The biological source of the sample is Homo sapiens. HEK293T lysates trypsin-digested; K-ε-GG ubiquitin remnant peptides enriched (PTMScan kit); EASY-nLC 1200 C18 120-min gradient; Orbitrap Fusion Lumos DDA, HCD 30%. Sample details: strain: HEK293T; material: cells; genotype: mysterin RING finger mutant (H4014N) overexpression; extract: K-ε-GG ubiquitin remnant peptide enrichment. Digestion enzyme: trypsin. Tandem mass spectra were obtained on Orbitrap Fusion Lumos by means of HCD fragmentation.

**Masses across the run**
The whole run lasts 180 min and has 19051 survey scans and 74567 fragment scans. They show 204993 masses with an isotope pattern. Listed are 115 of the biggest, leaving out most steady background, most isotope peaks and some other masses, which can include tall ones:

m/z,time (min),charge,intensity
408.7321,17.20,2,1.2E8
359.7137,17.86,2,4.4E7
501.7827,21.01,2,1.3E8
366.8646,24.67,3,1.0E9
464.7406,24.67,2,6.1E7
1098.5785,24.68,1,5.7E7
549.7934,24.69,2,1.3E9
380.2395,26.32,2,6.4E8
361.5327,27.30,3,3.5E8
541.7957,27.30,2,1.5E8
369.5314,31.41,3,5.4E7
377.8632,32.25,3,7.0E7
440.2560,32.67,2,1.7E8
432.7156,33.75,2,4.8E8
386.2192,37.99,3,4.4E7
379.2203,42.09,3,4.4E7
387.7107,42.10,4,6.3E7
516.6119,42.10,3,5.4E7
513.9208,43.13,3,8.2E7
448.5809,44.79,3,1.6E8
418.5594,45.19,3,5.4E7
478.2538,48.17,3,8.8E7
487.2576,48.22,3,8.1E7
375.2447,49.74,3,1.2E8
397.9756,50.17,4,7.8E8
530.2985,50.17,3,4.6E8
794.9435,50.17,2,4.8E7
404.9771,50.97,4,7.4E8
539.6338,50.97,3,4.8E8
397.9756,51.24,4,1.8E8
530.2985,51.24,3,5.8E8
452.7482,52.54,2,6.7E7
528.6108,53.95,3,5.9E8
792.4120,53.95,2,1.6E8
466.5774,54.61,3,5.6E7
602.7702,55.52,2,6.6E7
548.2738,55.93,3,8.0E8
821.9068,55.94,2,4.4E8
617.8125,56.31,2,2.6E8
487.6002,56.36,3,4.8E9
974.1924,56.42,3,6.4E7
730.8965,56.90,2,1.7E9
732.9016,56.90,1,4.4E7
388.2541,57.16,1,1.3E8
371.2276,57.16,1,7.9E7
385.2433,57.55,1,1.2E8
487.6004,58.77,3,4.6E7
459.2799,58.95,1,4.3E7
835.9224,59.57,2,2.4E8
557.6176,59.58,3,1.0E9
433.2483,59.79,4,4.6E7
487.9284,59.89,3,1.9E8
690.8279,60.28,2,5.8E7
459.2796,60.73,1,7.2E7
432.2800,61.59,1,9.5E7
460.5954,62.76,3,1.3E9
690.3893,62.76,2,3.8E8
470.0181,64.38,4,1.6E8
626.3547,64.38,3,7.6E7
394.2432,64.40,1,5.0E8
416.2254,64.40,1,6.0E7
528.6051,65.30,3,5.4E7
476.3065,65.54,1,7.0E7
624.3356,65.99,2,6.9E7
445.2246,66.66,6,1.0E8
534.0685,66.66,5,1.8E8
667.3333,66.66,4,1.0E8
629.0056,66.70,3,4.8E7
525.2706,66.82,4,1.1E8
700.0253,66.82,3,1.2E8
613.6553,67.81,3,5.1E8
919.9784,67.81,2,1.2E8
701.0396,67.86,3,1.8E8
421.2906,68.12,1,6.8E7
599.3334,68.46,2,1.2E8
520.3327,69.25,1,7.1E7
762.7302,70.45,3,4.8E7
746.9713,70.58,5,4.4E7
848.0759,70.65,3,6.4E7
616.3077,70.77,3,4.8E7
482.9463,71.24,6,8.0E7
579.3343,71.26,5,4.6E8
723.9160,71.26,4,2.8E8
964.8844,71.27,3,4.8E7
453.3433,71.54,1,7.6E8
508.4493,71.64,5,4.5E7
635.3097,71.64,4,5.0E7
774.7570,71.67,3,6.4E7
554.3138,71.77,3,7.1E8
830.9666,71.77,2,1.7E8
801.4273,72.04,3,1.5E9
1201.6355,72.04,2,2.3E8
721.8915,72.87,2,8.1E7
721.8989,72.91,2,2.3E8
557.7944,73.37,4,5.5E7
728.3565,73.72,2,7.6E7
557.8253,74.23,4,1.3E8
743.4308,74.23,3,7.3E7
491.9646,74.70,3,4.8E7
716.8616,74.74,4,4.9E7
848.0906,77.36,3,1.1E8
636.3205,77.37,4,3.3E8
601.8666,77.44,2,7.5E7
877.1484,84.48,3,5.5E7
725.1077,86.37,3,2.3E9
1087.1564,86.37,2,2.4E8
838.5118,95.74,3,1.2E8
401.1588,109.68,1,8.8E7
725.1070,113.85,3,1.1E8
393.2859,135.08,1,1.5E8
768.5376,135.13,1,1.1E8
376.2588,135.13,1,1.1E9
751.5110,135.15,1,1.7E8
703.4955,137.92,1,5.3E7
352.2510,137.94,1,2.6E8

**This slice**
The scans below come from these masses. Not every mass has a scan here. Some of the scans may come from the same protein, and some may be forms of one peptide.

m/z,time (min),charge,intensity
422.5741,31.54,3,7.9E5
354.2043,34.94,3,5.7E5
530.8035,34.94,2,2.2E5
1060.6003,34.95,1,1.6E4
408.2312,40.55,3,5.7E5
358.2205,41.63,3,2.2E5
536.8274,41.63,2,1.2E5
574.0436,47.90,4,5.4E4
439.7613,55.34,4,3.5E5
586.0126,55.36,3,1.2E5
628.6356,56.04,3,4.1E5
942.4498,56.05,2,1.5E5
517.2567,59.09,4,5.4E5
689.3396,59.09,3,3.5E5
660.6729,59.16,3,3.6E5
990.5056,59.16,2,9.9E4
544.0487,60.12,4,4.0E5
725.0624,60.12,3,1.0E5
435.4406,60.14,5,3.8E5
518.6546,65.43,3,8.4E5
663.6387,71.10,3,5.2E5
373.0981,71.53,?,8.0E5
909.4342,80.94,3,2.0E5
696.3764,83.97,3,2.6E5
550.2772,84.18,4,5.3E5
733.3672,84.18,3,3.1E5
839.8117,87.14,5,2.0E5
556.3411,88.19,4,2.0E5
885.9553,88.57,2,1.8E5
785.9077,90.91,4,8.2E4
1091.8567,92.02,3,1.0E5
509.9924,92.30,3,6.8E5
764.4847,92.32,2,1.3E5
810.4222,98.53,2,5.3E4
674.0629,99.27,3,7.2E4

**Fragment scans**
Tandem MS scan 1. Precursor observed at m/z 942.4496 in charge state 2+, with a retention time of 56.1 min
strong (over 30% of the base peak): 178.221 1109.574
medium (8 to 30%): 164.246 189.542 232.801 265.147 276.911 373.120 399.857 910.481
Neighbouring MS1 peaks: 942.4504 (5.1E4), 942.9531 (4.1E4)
Annotation: 910.481 = y8, 1109.574 = y11
Possible identities:
* SEDGSGK(+114.04)GAAMVTAVAYR | tentative

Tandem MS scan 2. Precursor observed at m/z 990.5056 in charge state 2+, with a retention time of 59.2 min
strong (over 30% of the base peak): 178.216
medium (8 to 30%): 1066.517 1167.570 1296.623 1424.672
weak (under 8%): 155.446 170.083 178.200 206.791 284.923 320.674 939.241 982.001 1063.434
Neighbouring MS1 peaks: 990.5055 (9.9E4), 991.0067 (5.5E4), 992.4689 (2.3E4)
Annotation: 1066.517 = y9, 1167.570 = y10, 1296.623 = y11, 1424.672 = y12, 982.001 = parent-NH3++
Possible identities:
* LLSK(+114.04)QETGTEFSQELR | good

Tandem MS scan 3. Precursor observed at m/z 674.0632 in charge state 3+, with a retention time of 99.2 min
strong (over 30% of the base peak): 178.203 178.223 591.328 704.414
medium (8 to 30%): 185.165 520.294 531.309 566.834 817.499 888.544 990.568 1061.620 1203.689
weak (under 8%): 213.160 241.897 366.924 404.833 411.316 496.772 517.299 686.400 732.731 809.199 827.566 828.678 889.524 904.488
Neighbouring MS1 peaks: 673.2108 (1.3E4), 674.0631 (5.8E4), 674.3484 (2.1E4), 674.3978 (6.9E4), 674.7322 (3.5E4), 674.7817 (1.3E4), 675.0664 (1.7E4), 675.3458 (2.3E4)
Annotation: 520.294 = y4, 591.328 = y5, 704.414 = y6, 817.499 = y7, 888.544 = y8, 213.160 = b2, 990.568 = b11, 1061.620 = b12, 531.309 = b12++, 566.834 = b13++, 1203.689 = b14, 686.400 = y6-H2O, 185.165 = a2
Possible identities:
* LVIVGHSLGGGAAALLATMLR | good

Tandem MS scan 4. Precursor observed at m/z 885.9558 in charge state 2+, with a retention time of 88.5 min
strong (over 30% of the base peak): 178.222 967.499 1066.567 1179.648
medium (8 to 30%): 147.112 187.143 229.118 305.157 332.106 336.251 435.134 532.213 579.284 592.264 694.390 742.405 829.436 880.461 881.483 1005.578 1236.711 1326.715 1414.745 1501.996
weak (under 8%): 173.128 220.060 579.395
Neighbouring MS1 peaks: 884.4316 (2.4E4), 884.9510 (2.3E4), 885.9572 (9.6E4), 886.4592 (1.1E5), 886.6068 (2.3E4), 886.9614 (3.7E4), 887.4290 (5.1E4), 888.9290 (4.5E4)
Annotation: 147.112 = y1, 694.390 = y5, 880.461 = y6, 967.499 = y7, 1066.567 = y8, 1179.648 = y9, 1326.715 = y10, 229.118 = b2, 592.264 = b5, 332.106 = int DES
Possible identities:
* LDESFLVSWTK(+114.04)GFK | good

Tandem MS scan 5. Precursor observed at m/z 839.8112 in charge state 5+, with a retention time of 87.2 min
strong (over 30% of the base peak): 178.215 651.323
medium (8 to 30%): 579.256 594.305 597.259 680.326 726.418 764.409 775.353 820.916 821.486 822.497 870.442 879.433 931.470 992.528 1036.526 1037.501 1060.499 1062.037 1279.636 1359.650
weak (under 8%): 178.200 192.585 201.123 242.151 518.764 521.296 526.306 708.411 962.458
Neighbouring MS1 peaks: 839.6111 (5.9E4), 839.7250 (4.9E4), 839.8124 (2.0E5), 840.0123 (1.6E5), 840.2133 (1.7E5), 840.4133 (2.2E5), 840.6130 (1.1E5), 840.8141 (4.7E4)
Annotation: 594.305 = y5, 651.323 = y6, 764.409 = y7, 879.433 = y8, 992.528 = y9, 1062.037 = y20++, 597.259 = b6, 1279.636 = b11, 820.916 = b14++, 870.442 = b15++, 579.256 = b6-H2O, 1359.650 = b12-NH3, 680.326 = b12-NH3++
Possible identities:
* ETHASAPVK(+114.04)MLPTYVC(+57.02)ATPDGTEKGDFLALDLGGTNFR selected as M+1 | good

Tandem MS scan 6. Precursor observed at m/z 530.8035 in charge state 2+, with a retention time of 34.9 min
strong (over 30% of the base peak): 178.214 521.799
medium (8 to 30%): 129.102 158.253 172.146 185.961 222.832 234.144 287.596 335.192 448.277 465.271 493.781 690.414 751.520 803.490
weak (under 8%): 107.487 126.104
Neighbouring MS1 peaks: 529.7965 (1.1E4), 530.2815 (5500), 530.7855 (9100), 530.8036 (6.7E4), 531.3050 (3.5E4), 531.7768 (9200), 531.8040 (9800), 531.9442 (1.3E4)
Annotation: 234.144 = y2, 335.192 = y3, 448.277 = y4, 690.414 = y5, 803.490 = y6, 129.102 = y1-H2O, 521.799 = parent-H2O++
Possible identities:
* QEIK(+114.04)ITSK | firm

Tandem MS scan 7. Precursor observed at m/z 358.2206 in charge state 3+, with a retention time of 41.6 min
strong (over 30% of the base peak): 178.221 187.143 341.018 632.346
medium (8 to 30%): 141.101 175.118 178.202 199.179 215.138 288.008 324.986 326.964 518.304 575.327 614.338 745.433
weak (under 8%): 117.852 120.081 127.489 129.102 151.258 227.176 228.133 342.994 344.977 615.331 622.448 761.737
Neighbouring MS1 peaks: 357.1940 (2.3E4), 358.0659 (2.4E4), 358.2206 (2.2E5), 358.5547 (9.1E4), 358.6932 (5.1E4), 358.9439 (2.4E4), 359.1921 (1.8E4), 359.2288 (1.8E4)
Annotation: 175.118 = y1, 518.304 = y3, 632.346 = y4, 745.433 = y5, 215.138 = b2, 614.338 = y4-H2O, 615.331 = y4-NH3, 187.143 = a2
Possible identities:
* TILLNTK(+114.04)R | firm

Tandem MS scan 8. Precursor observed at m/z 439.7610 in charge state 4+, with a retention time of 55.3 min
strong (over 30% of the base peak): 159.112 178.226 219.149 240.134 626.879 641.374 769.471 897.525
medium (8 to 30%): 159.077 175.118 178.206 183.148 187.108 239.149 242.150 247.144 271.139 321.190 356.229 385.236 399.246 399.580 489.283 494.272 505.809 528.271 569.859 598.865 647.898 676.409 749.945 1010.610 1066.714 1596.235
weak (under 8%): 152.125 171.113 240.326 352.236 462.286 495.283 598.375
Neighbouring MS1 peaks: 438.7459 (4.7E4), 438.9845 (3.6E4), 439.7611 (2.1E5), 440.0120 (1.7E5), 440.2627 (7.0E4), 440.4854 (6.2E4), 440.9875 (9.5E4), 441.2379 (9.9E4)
Annotation: 175.118 = y1, 641.374 = y6, 321.190 = y6++, 769.471 = y7, 385.236 = y7++, 897.525 = y8, 1010.610 = y9, 505.809 = y9++, 626.879 = y10++, 676.409 = y11++, 749.945 = y12++, 159.077 = b2, 240.134 = b3-H2O, 159.112 = int SV-CO, 187.108 = int SV, 219.149 = int VF-CO, 242.150 = int LQ, 247.144 = int VF, 356.229 = int K(+114.04)L, 489.283 = int FVK(+114.04)
Possible identities:
* ASVFVK(+114.04)LQKPNAAIR | firm

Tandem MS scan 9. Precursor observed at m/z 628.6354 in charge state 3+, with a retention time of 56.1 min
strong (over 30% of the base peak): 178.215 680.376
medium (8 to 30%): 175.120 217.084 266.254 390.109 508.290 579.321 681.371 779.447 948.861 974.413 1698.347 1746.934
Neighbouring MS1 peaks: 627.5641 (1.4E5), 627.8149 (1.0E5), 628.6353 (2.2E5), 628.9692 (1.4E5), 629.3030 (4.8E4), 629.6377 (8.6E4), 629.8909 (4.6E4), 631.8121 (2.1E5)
Annotation: 175.120 = y1, 508.290 = y4, 579.321 = y5, 680.376 = y6, 779.447 = y7, 217.084 = b2, 974.413 = b10
Possible identities:
* SEDGSGK(+114.04)GAAMVTAVAYR | good

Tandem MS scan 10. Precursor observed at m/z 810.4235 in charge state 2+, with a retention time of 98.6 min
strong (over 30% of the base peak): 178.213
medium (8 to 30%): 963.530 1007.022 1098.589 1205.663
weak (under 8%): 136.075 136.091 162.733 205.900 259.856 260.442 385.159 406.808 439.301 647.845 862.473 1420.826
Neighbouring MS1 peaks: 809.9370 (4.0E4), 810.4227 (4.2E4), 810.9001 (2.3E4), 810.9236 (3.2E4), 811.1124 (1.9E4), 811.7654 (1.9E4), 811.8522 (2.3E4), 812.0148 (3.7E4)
Annotation: 862.473 = y7, 963.530 = y8, 1205.663 = y9
Possible identities:
* (+42.01)-ADSVK(+114.04)TFLQDLAR | good

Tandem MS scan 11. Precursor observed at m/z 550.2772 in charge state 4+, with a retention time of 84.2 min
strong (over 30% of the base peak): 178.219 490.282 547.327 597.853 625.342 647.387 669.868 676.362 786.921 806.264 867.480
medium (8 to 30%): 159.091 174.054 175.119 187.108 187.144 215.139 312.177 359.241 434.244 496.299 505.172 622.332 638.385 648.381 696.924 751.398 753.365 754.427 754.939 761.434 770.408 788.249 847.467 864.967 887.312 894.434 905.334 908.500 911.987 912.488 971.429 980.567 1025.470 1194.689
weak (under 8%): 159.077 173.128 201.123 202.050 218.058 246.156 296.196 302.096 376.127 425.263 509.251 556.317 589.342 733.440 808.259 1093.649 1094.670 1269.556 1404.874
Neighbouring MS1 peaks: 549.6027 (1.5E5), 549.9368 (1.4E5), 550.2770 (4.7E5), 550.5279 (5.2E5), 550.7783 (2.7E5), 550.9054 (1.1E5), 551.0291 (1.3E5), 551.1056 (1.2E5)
Annotation: 175.119 = y1, 312.177 = y2, 425.263 = y3, 496.299 = y4, 625.342 = y5, 867.480 = y6, 434.244 = y6++, 980.567 = y7, 1093.649 = y8, 547.327 = y8++, 1194.689 = y9, 597.853 = y9++, 647.387 = y10++, 696.924 = y11++, 754.427 = y12++, 847.467 = y14++, 911.987 = y15++, 159.077 = b2, 376.127 = b4, 505.172 = b5, 806.264 = b8, 905.334 = b9, 589.342 = y9-NH3++, 638.385 = y10-H2O++, 788.249 = b8-H2O, 173.128 = int VT-CO, 187.144 = int TL-CO, 201.123 = int VT, 215.139 = int TL, 218.058 = int GC(+57.02), 912.488 = y15++ isotope
Possible identities:
* ASGC(+57.02)EGEDVVTLLK(+114.04)EAIHR | firm

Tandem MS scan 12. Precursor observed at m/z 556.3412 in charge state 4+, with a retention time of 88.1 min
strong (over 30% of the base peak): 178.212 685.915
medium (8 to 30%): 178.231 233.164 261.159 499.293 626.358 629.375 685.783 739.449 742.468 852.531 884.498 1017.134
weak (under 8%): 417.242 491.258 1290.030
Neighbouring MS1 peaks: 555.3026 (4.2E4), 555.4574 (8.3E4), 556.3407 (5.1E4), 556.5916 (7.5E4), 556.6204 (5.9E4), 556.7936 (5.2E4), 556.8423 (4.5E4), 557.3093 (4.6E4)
Annotation: 884.498 = y7, 499.293 = y8++, 629.375 = y10++, 685.915 = y11++, 742.468 = y12++, 626.358 = b6, 739.449 = b7, 852.531 = b8, 233.164 = int IF-CO, 261.159 = int IF
Possible identities:
* AKVNVNLLIFLLNKKFYGK | good

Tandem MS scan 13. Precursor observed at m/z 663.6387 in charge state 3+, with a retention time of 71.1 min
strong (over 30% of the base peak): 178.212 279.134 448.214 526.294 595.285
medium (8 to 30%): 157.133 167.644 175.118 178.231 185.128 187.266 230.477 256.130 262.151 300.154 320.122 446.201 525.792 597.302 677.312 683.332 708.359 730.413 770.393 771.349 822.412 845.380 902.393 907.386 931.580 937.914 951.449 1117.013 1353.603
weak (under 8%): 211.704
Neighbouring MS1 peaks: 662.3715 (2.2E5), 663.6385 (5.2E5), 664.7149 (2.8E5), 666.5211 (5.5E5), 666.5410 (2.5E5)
Annotation: 175.118 = y1, 262.151 = y2, 448.214 = y4, 595.285 = y5, 708.359 = y6, 822.412 = y7, 951.449 = y8, 597.302 = y9++, 1353.603 = y10, 677.312 = y10++, 771.349 = y12++, 902.393 = y14++, 937.914 = y15++, 185.128 = b2, 300.154 = b3, 907.386 = b15++, 157.133 = a2, 320.122 = int DFG
Possible identities:
* IADFGMC(+57.02)K(+114.04)ENIFGESR selected as M+1 | firm

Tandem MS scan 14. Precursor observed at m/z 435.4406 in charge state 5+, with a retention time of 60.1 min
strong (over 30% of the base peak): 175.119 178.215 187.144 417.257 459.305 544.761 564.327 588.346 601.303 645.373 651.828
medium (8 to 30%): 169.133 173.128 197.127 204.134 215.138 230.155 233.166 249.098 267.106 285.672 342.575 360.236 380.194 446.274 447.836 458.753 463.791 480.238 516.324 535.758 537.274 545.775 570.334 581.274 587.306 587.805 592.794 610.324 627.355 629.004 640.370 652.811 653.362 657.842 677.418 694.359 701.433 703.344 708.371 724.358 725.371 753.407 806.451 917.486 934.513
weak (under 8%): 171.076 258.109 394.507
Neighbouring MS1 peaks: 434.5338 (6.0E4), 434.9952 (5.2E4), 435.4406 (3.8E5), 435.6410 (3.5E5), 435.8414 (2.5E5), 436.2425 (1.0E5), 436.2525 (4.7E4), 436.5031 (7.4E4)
Annotation: 175.119 = y1, 417.257 = y2, 516.324 = y3, 645.373 = y4, 215.138 = b2, 587.805 = b10++, 651.828 = b11++, 708.371 = b12++, 627.355 = y4-H2O, 197.127 = b2-H2O, 187.144 = a2, 380.194 = int LEH
Possible identities:
* TLEHLQLSHDQLLEVK(+114.04)R | firm

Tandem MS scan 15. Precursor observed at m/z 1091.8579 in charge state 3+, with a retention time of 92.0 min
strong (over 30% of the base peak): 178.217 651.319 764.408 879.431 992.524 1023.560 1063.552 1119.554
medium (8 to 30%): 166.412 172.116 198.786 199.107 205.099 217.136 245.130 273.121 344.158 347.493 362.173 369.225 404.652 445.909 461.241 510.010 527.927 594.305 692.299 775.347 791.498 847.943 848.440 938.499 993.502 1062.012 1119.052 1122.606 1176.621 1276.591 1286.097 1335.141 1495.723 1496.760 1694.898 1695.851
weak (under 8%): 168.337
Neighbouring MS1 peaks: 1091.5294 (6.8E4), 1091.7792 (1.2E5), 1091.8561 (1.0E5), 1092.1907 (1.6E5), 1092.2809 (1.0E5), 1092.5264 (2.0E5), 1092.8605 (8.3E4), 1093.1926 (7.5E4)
Annotation: 594.305 = y5, 651.319 = y6, 764.408 = y7, 879.431 = y8, 992.524 = y9, 1063.552 = y10, 1176.621 = y11, 1119.052 = y20++, 245.130 = b2, 1062.012 = y19-NH3++, 1276.591 = y23-NH3++, 217.136 = a2, 273.121 = int GTN, 344.158 = int PTY-H2O, 362.173 = int PTY, 461.241 = int PTYV, 1119.554 = y20++ isotope
Possible identities:
* MLPTYVC(+57.02)ATPDGTEK(+114.04)GDFLALDLGGTNFR | good

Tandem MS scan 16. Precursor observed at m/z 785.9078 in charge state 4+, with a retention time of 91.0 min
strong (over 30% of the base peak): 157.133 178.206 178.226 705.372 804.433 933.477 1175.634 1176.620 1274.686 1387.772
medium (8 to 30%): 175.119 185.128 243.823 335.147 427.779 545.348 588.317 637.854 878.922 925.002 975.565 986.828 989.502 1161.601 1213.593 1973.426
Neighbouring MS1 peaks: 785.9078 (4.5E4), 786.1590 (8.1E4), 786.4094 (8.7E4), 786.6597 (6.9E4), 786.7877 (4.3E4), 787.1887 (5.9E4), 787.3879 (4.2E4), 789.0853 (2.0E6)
Annotation: 175.119 = y1, 545.348 = y5, 705.372 = y6, 804.433 = y7, 933.477 = y8, 1175.634 = y9, 588.317 = y9++, 1274.686 = y10, 637.854 = y10++, 1387.772 = y11, 989.502 = y16++, 185.128 = b2, 975.565 = b9, 157.133 = a2
Possible identities:
* AILQHLGLESTC(+57.02)DDSIIVK(+114.04)EVC(+57.02)TVVAR | good

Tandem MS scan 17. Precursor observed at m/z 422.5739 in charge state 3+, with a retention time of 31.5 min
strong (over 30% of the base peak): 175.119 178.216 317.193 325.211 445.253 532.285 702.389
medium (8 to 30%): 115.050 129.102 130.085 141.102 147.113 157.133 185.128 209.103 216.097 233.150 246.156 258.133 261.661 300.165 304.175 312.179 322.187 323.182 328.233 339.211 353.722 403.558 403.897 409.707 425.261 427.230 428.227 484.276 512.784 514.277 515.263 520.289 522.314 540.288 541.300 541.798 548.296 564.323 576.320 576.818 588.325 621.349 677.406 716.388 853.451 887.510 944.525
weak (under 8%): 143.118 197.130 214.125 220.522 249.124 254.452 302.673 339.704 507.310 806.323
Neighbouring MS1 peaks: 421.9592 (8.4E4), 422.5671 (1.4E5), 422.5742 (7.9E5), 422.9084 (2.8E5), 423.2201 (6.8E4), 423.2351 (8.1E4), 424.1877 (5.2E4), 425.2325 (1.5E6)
Annotation: 175.119 = y1, 246.156 = y2, 317.193 = y3, 445.253 = y4, 532.285 = y5, 323.182 = y6++, 702.389 = y7, 944.525 = y8, 541.300 = y9++, 576.818 = y10++, 185.128 = b2, 322.187 = b3, 564.323 = b4, 621.349 = b5, 300.165 = y3-NH3, 428.227 = y4-NH3, 514.277 = y5-H2O, 515.263 = y5-NH3, 258.133 = y5-NH3++, 304.175 = b3-H2O, 157.133 = a2, 209.103 = int AH, 216.097 = int SQ, 541.798 = y9++ isotope
Possible identities:
* LAHK(+114.04)GISQAAR | firm

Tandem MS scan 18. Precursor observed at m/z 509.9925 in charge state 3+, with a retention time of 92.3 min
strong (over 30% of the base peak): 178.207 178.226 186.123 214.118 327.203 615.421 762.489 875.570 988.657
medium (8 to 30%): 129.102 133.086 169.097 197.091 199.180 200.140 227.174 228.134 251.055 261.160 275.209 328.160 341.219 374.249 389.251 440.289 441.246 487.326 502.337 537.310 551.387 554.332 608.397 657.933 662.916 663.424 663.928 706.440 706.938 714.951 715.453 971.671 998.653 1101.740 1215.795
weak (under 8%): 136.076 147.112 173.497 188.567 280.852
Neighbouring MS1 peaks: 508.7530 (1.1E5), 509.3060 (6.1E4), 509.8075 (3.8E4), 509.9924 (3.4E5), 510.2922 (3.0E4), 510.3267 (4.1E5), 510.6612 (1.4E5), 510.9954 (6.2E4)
Annotation: 147.112 = y1, 275.209 = y2, 389.251 = y3, 502.337 = y4, 615.421 = y5, 762.489 = y6, 875.570 = y7, 988.657 = y8, 1101.740 = y9, 1215.795 = y10, 608.397 = y10++, 657.933 = y11++, 714.951 = y12++, 214.118 = b2, 129.102 = y1-H2O, 706.440 = y12-NH3++, 197.091 = b2-NH3, 186.123 = a2, 199.180 = int LL-CO, 200.140 = int NL-CO, 227.174 = int LL, 228.134 = int NL, 261.160 = int IF, 327.203 = int VNL, 328.160 = int NVN, 341.219 = int NLL, 440.289 = int VNLL, 441.246 = int NVNL, 487.326 = int LLIF, 706.938 = y12-NH3++ isotope, 715.453 = y12++ isotope
Possible identities:
* VNVNLLIFLLNKK | firm

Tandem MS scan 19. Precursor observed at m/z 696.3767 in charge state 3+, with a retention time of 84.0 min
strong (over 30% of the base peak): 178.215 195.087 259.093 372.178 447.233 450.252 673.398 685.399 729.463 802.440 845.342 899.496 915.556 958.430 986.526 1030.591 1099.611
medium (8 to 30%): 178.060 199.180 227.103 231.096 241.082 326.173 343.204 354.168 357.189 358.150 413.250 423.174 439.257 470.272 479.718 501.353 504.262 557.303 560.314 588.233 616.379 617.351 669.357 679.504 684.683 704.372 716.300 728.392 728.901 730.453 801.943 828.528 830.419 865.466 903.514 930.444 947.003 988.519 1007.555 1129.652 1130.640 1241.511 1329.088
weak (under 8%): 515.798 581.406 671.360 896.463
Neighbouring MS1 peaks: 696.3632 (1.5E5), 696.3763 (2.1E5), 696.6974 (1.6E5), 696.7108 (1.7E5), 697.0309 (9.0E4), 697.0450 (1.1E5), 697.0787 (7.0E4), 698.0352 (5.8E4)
Annotation: 447.233 = y4, 560.314 = y5, 673.398 = y6, 802.440 = y7, 899.496 = y8, 450.252 = y8++, 986.526 = y9, 1099.611 = y10, 728.392 = y13++, 801.943 = y14++, 259.093 = b2, 372.178 = b3, 988.519 = b8, 241.082 = b2-H2O, 354.168 = b3-H2O, 231.096 = a2, 357.189 = int GGK(+114.04), 413.250 = int GK(+114.04)L, 470.272 = int GGK(+114.04)L
Possible identities:
* EELLFGGK(+114.04)LSPELLNTGR | firm
Probable co-eluting peptide: GHYTEGAELVDSVLDVVRK, 3+, precursor 696.36. Ions: 195.087 = b2, 358.150 = b3, 501.353 = y4, 616.379 = y5, 716.300 = b7, 729.463 = y6, 828.528 = y7, 845.342 = b8, 958.430 = b9, 1030.591 = y9, 1129.652 = y10

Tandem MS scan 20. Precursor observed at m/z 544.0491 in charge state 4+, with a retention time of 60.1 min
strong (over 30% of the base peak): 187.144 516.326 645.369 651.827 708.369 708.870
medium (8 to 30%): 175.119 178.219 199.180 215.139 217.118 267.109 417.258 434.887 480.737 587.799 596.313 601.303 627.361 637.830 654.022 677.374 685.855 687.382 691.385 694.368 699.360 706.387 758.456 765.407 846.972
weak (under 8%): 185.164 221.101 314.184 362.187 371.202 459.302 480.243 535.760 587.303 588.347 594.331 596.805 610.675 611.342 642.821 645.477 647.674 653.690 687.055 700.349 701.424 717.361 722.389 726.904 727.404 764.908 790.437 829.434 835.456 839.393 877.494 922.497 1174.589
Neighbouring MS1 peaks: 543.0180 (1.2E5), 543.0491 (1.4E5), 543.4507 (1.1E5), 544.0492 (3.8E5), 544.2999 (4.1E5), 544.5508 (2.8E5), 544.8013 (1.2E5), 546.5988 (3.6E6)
The same neutral mass as scan 14, in a different charge state and at about the same time. Shared peaks include that scan's b2, b10++, b11++, b12++, y1, y2, y3 and y4.
Annotation: 175.119 = y1, 417.258 = y2, 516.326 = y3, 645.369 = y4, 758.456 = y5, 790.437 = y12++, 846.972 = y13++, 610.675 = y14+++, 653.690 = y15+++, 691.385 = y16+++, 215.139 = b2, 594.331 = b5, 722.389 = b6, 835.456 = b7, 922.497 = b8, 1174.589 = b10, 587.799 = b10++, 651.827 = b11++, 434.887 = b11+++, 708.369 = b12++, 764.908 = b13++, 829.434 = b14++, 627.361 = y4-H2O, 314.184 = y4-H2O++, 642.821 = b11-H2O++, 699.360 = b12-H2O++, 187.144 = a2, 267.109 = int EH, 654.022 = y15+++ isotope, 708.870 = b12++ isotope, 765.407 = b13++ isotope
Possible identities:
* TLEHLQLSHDQLLEVK(+114.04)R | firm

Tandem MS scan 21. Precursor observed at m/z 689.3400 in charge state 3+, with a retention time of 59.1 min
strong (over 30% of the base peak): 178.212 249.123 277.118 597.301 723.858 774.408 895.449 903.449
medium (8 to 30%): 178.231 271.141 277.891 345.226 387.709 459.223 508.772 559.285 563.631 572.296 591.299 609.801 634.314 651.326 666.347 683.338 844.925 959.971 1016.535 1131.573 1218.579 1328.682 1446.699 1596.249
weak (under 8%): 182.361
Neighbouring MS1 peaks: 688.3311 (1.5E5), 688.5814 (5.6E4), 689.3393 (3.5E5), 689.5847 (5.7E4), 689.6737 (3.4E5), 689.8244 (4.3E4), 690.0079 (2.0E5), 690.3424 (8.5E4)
Annotation: 345.226 = y3, 774.408 = y7, 387.709 = y7++, 903.449 = y8, 1016.535 = y9, 508.772 = y9++, 1131.573 = y10, 609.801 = y11++, 666.347 = y12++, 1446.699 = y13, 723.858 = y13++, 844.925 = y14++, 895.449 = y15++, 597.301 = y15+++, 959.971 = y16++, 277.118 = b2, 459.223 = b7-H2O++, 249.123 = a2, 683.338 = parent-H2O+++
Possible identities:
* FETK(+114.04)DISDIEGEKDGIR | firm

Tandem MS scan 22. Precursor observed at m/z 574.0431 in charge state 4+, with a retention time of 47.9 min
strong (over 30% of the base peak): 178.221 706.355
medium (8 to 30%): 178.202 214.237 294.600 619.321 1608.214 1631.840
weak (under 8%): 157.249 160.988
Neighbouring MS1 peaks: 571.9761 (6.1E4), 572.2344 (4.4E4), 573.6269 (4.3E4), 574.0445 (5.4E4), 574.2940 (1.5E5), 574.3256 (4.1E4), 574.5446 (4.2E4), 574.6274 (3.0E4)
Annotation: 619.321 = y5, 706.355 = y6
Possible identities:
* AHLHAQAK(+114.04)PYENISLC(+57.02)QAK | tentative

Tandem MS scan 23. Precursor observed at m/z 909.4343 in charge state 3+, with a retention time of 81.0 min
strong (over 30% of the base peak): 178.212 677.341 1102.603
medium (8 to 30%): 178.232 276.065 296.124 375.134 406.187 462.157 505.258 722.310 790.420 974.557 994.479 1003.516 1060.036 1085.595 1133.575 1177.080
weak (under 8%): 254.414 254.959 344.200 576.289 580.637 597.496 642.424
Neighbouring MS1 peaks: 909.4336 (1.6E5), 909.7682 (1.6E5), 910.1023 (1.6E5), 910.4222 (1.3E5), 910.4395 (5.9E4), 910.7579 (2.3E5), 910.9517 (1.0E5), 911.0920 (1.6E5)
Annotation: 406.187 = y3, 505.258 = y4, 576.289 = y5, 677.341 = y6, 790.420 = y7, 974.557 = y9, 1102.603 = y11, 276.065 = b2, 375.134 = b3, 462.157 = b4, 722.310 = b6, 1085.595 = y11-NH3, 994.479 = y19-NH3++
Possible identities:
* C(+57.02)DVSFLQSEDGSGK(+114.04)GAALITAVAC(+57.02)R | good

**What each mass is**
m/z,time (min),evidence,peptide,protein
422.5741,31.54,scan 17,LAHK(+114.04)GISQAAR,DAGLB
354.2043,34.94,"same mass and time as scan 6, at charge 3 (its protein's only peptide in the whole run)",QEIK(+114.04)ITSK,OSBP (rests on one peptide)
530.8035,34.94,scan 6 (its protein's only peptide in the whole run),QEIK(+114.04)ITSK,OSBP (rests on one peptide)
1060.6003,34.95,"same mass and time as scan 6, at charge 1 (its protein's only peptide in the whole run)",QEIK(+114.04)ITSK,OSBP (rests on one peptide)
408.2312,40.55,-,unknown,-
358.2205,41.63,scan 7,TILLNTK(+114.04)R,IQGAP1
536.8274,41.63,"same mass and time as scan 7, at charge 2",TILLNTK(+114.04)R,IQGAP1
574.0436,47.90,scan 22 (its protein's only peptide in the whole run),AHLHAQAK(+114.04)PYENISLC(+57.02)QAK (uncertain),"TDP1, if the peptide is right (rests on one peptide)"
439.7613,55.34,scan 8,ASVFVK(+114.04)LQKPNAAIR,ST13 (or a close relative)
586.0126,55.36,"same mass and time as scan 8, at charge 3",ASVFVK(+114.04)LQKPNAAIR,ST13 (or a close relative)
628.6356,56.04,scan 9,SEDGSGK(+114.04)GAAMVTAVAYR,HK2
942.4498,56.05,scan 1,SEDGSGK(+114.04)GAAMVTAVAYR (uncertain),"HK2, if the peptide is right"
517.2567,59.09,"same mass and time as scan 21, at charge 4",FETK(+114.04)DISDIEGEKDGIR,HK2
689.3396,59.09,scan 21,FETK(+114.04)DISDIEGEKDGIR,HK2
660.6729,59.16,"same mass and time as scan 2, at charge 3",LLSK(+114.04)QETGTEFSQELR,IQCB1
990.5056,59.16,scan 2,LLSK(+114.04)QETGTEFSQELR,IQCB1
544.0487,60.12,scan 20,TLEHLQLSHDQLLEVK(+114.04)R,HK2
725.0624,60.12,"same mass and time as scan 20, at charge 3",TLEHLQLSHDQLLEVK(+114.04)R,HK2
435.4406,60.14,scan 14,TLEHLQLSHDQLLEVK(+114.04)R,HK2
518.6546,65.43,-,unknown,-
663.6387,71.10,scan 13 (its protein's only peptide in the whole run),IADFGMC(+57.02)K(+114.04)ENIFGESR selected as M+1,PRKCD (rests on one peptide)
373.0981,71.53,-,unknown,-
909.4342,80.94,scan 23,C(+57.02)DVSFLQSEDGSGK(+114.04)GAALITAVAC(+57.02)R,HK2
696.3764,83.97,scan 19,EELLFGGK(+114.04)LSPELLNTGR,HK2
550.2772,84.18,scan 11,ASGC(+57.02)EGEDVVTLLK(+114.04)EAIHR,HK2
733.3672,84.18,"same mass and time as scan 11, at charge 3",ASGC(+57.02)EGEDVVTLLK(+114.04)EAIHR,HK2
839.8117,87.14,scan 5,ETHASAPVK(+114.04)MLPTYVC(+57.02)ATPDGTEKGDFLALDLGGTNFR selected as M+1,HK2
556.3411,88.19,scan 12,AKVNVNLLIFLLNKKFYGK,IQGAP1
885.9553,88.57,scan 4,LDESFLVSWTK(+114.04)GFK,HK2
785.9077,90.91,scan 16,AILQHLGLESTC(+57.02)DDSIIVK(+114.04)EVC(+57.02)TVVAR,HK2
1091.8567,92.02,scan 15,MLPTYVC(+57.02)ATPDGTEK(+114.04)GDFLALDLGGTNFR,HK2
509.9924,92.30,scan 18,VNVNLLIFLLNKK,IQGAP1 (or a close relative)
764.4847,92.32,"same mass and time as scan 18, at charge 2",VNVNLLIFLLNKK,IQGAP1 (or a close relative)
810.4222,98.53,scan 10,(+42.01)-ADSVK(+114.04)TFLQDLAR,EI24
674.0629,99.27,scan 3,LVIVGHSLGGGAAALLATMLR,DAGLB

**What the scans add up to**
- Scans 3 and 17: 2 peptides of Diacylglycerol lipase-beta (DAGLB, Q8NCG7). These scans cover residues 403-413 and 437-457 of its 672 residues.
- Scans 4, 5, 9, 11, 14, 15, 16, 19, 20, 21 and 23: 10 peptides of Hexokinase-2 (HK2, P52789). These scans cover residues 163-176, 316-350, 445-462, 473-489, 502-539, 625-643, 802-828 and 886-910 of its 917 residues. Scan 1 may belong here too.
- Scans 7, 12 and 18: 3 peptides of Ras GTPase-activating-like protein IQGAP1 (IQGAP1, P46940). These scans cover residues 1383-1390 and 1639-1657 of its 1657 residues. 1 of the peptides could also come from a close relative.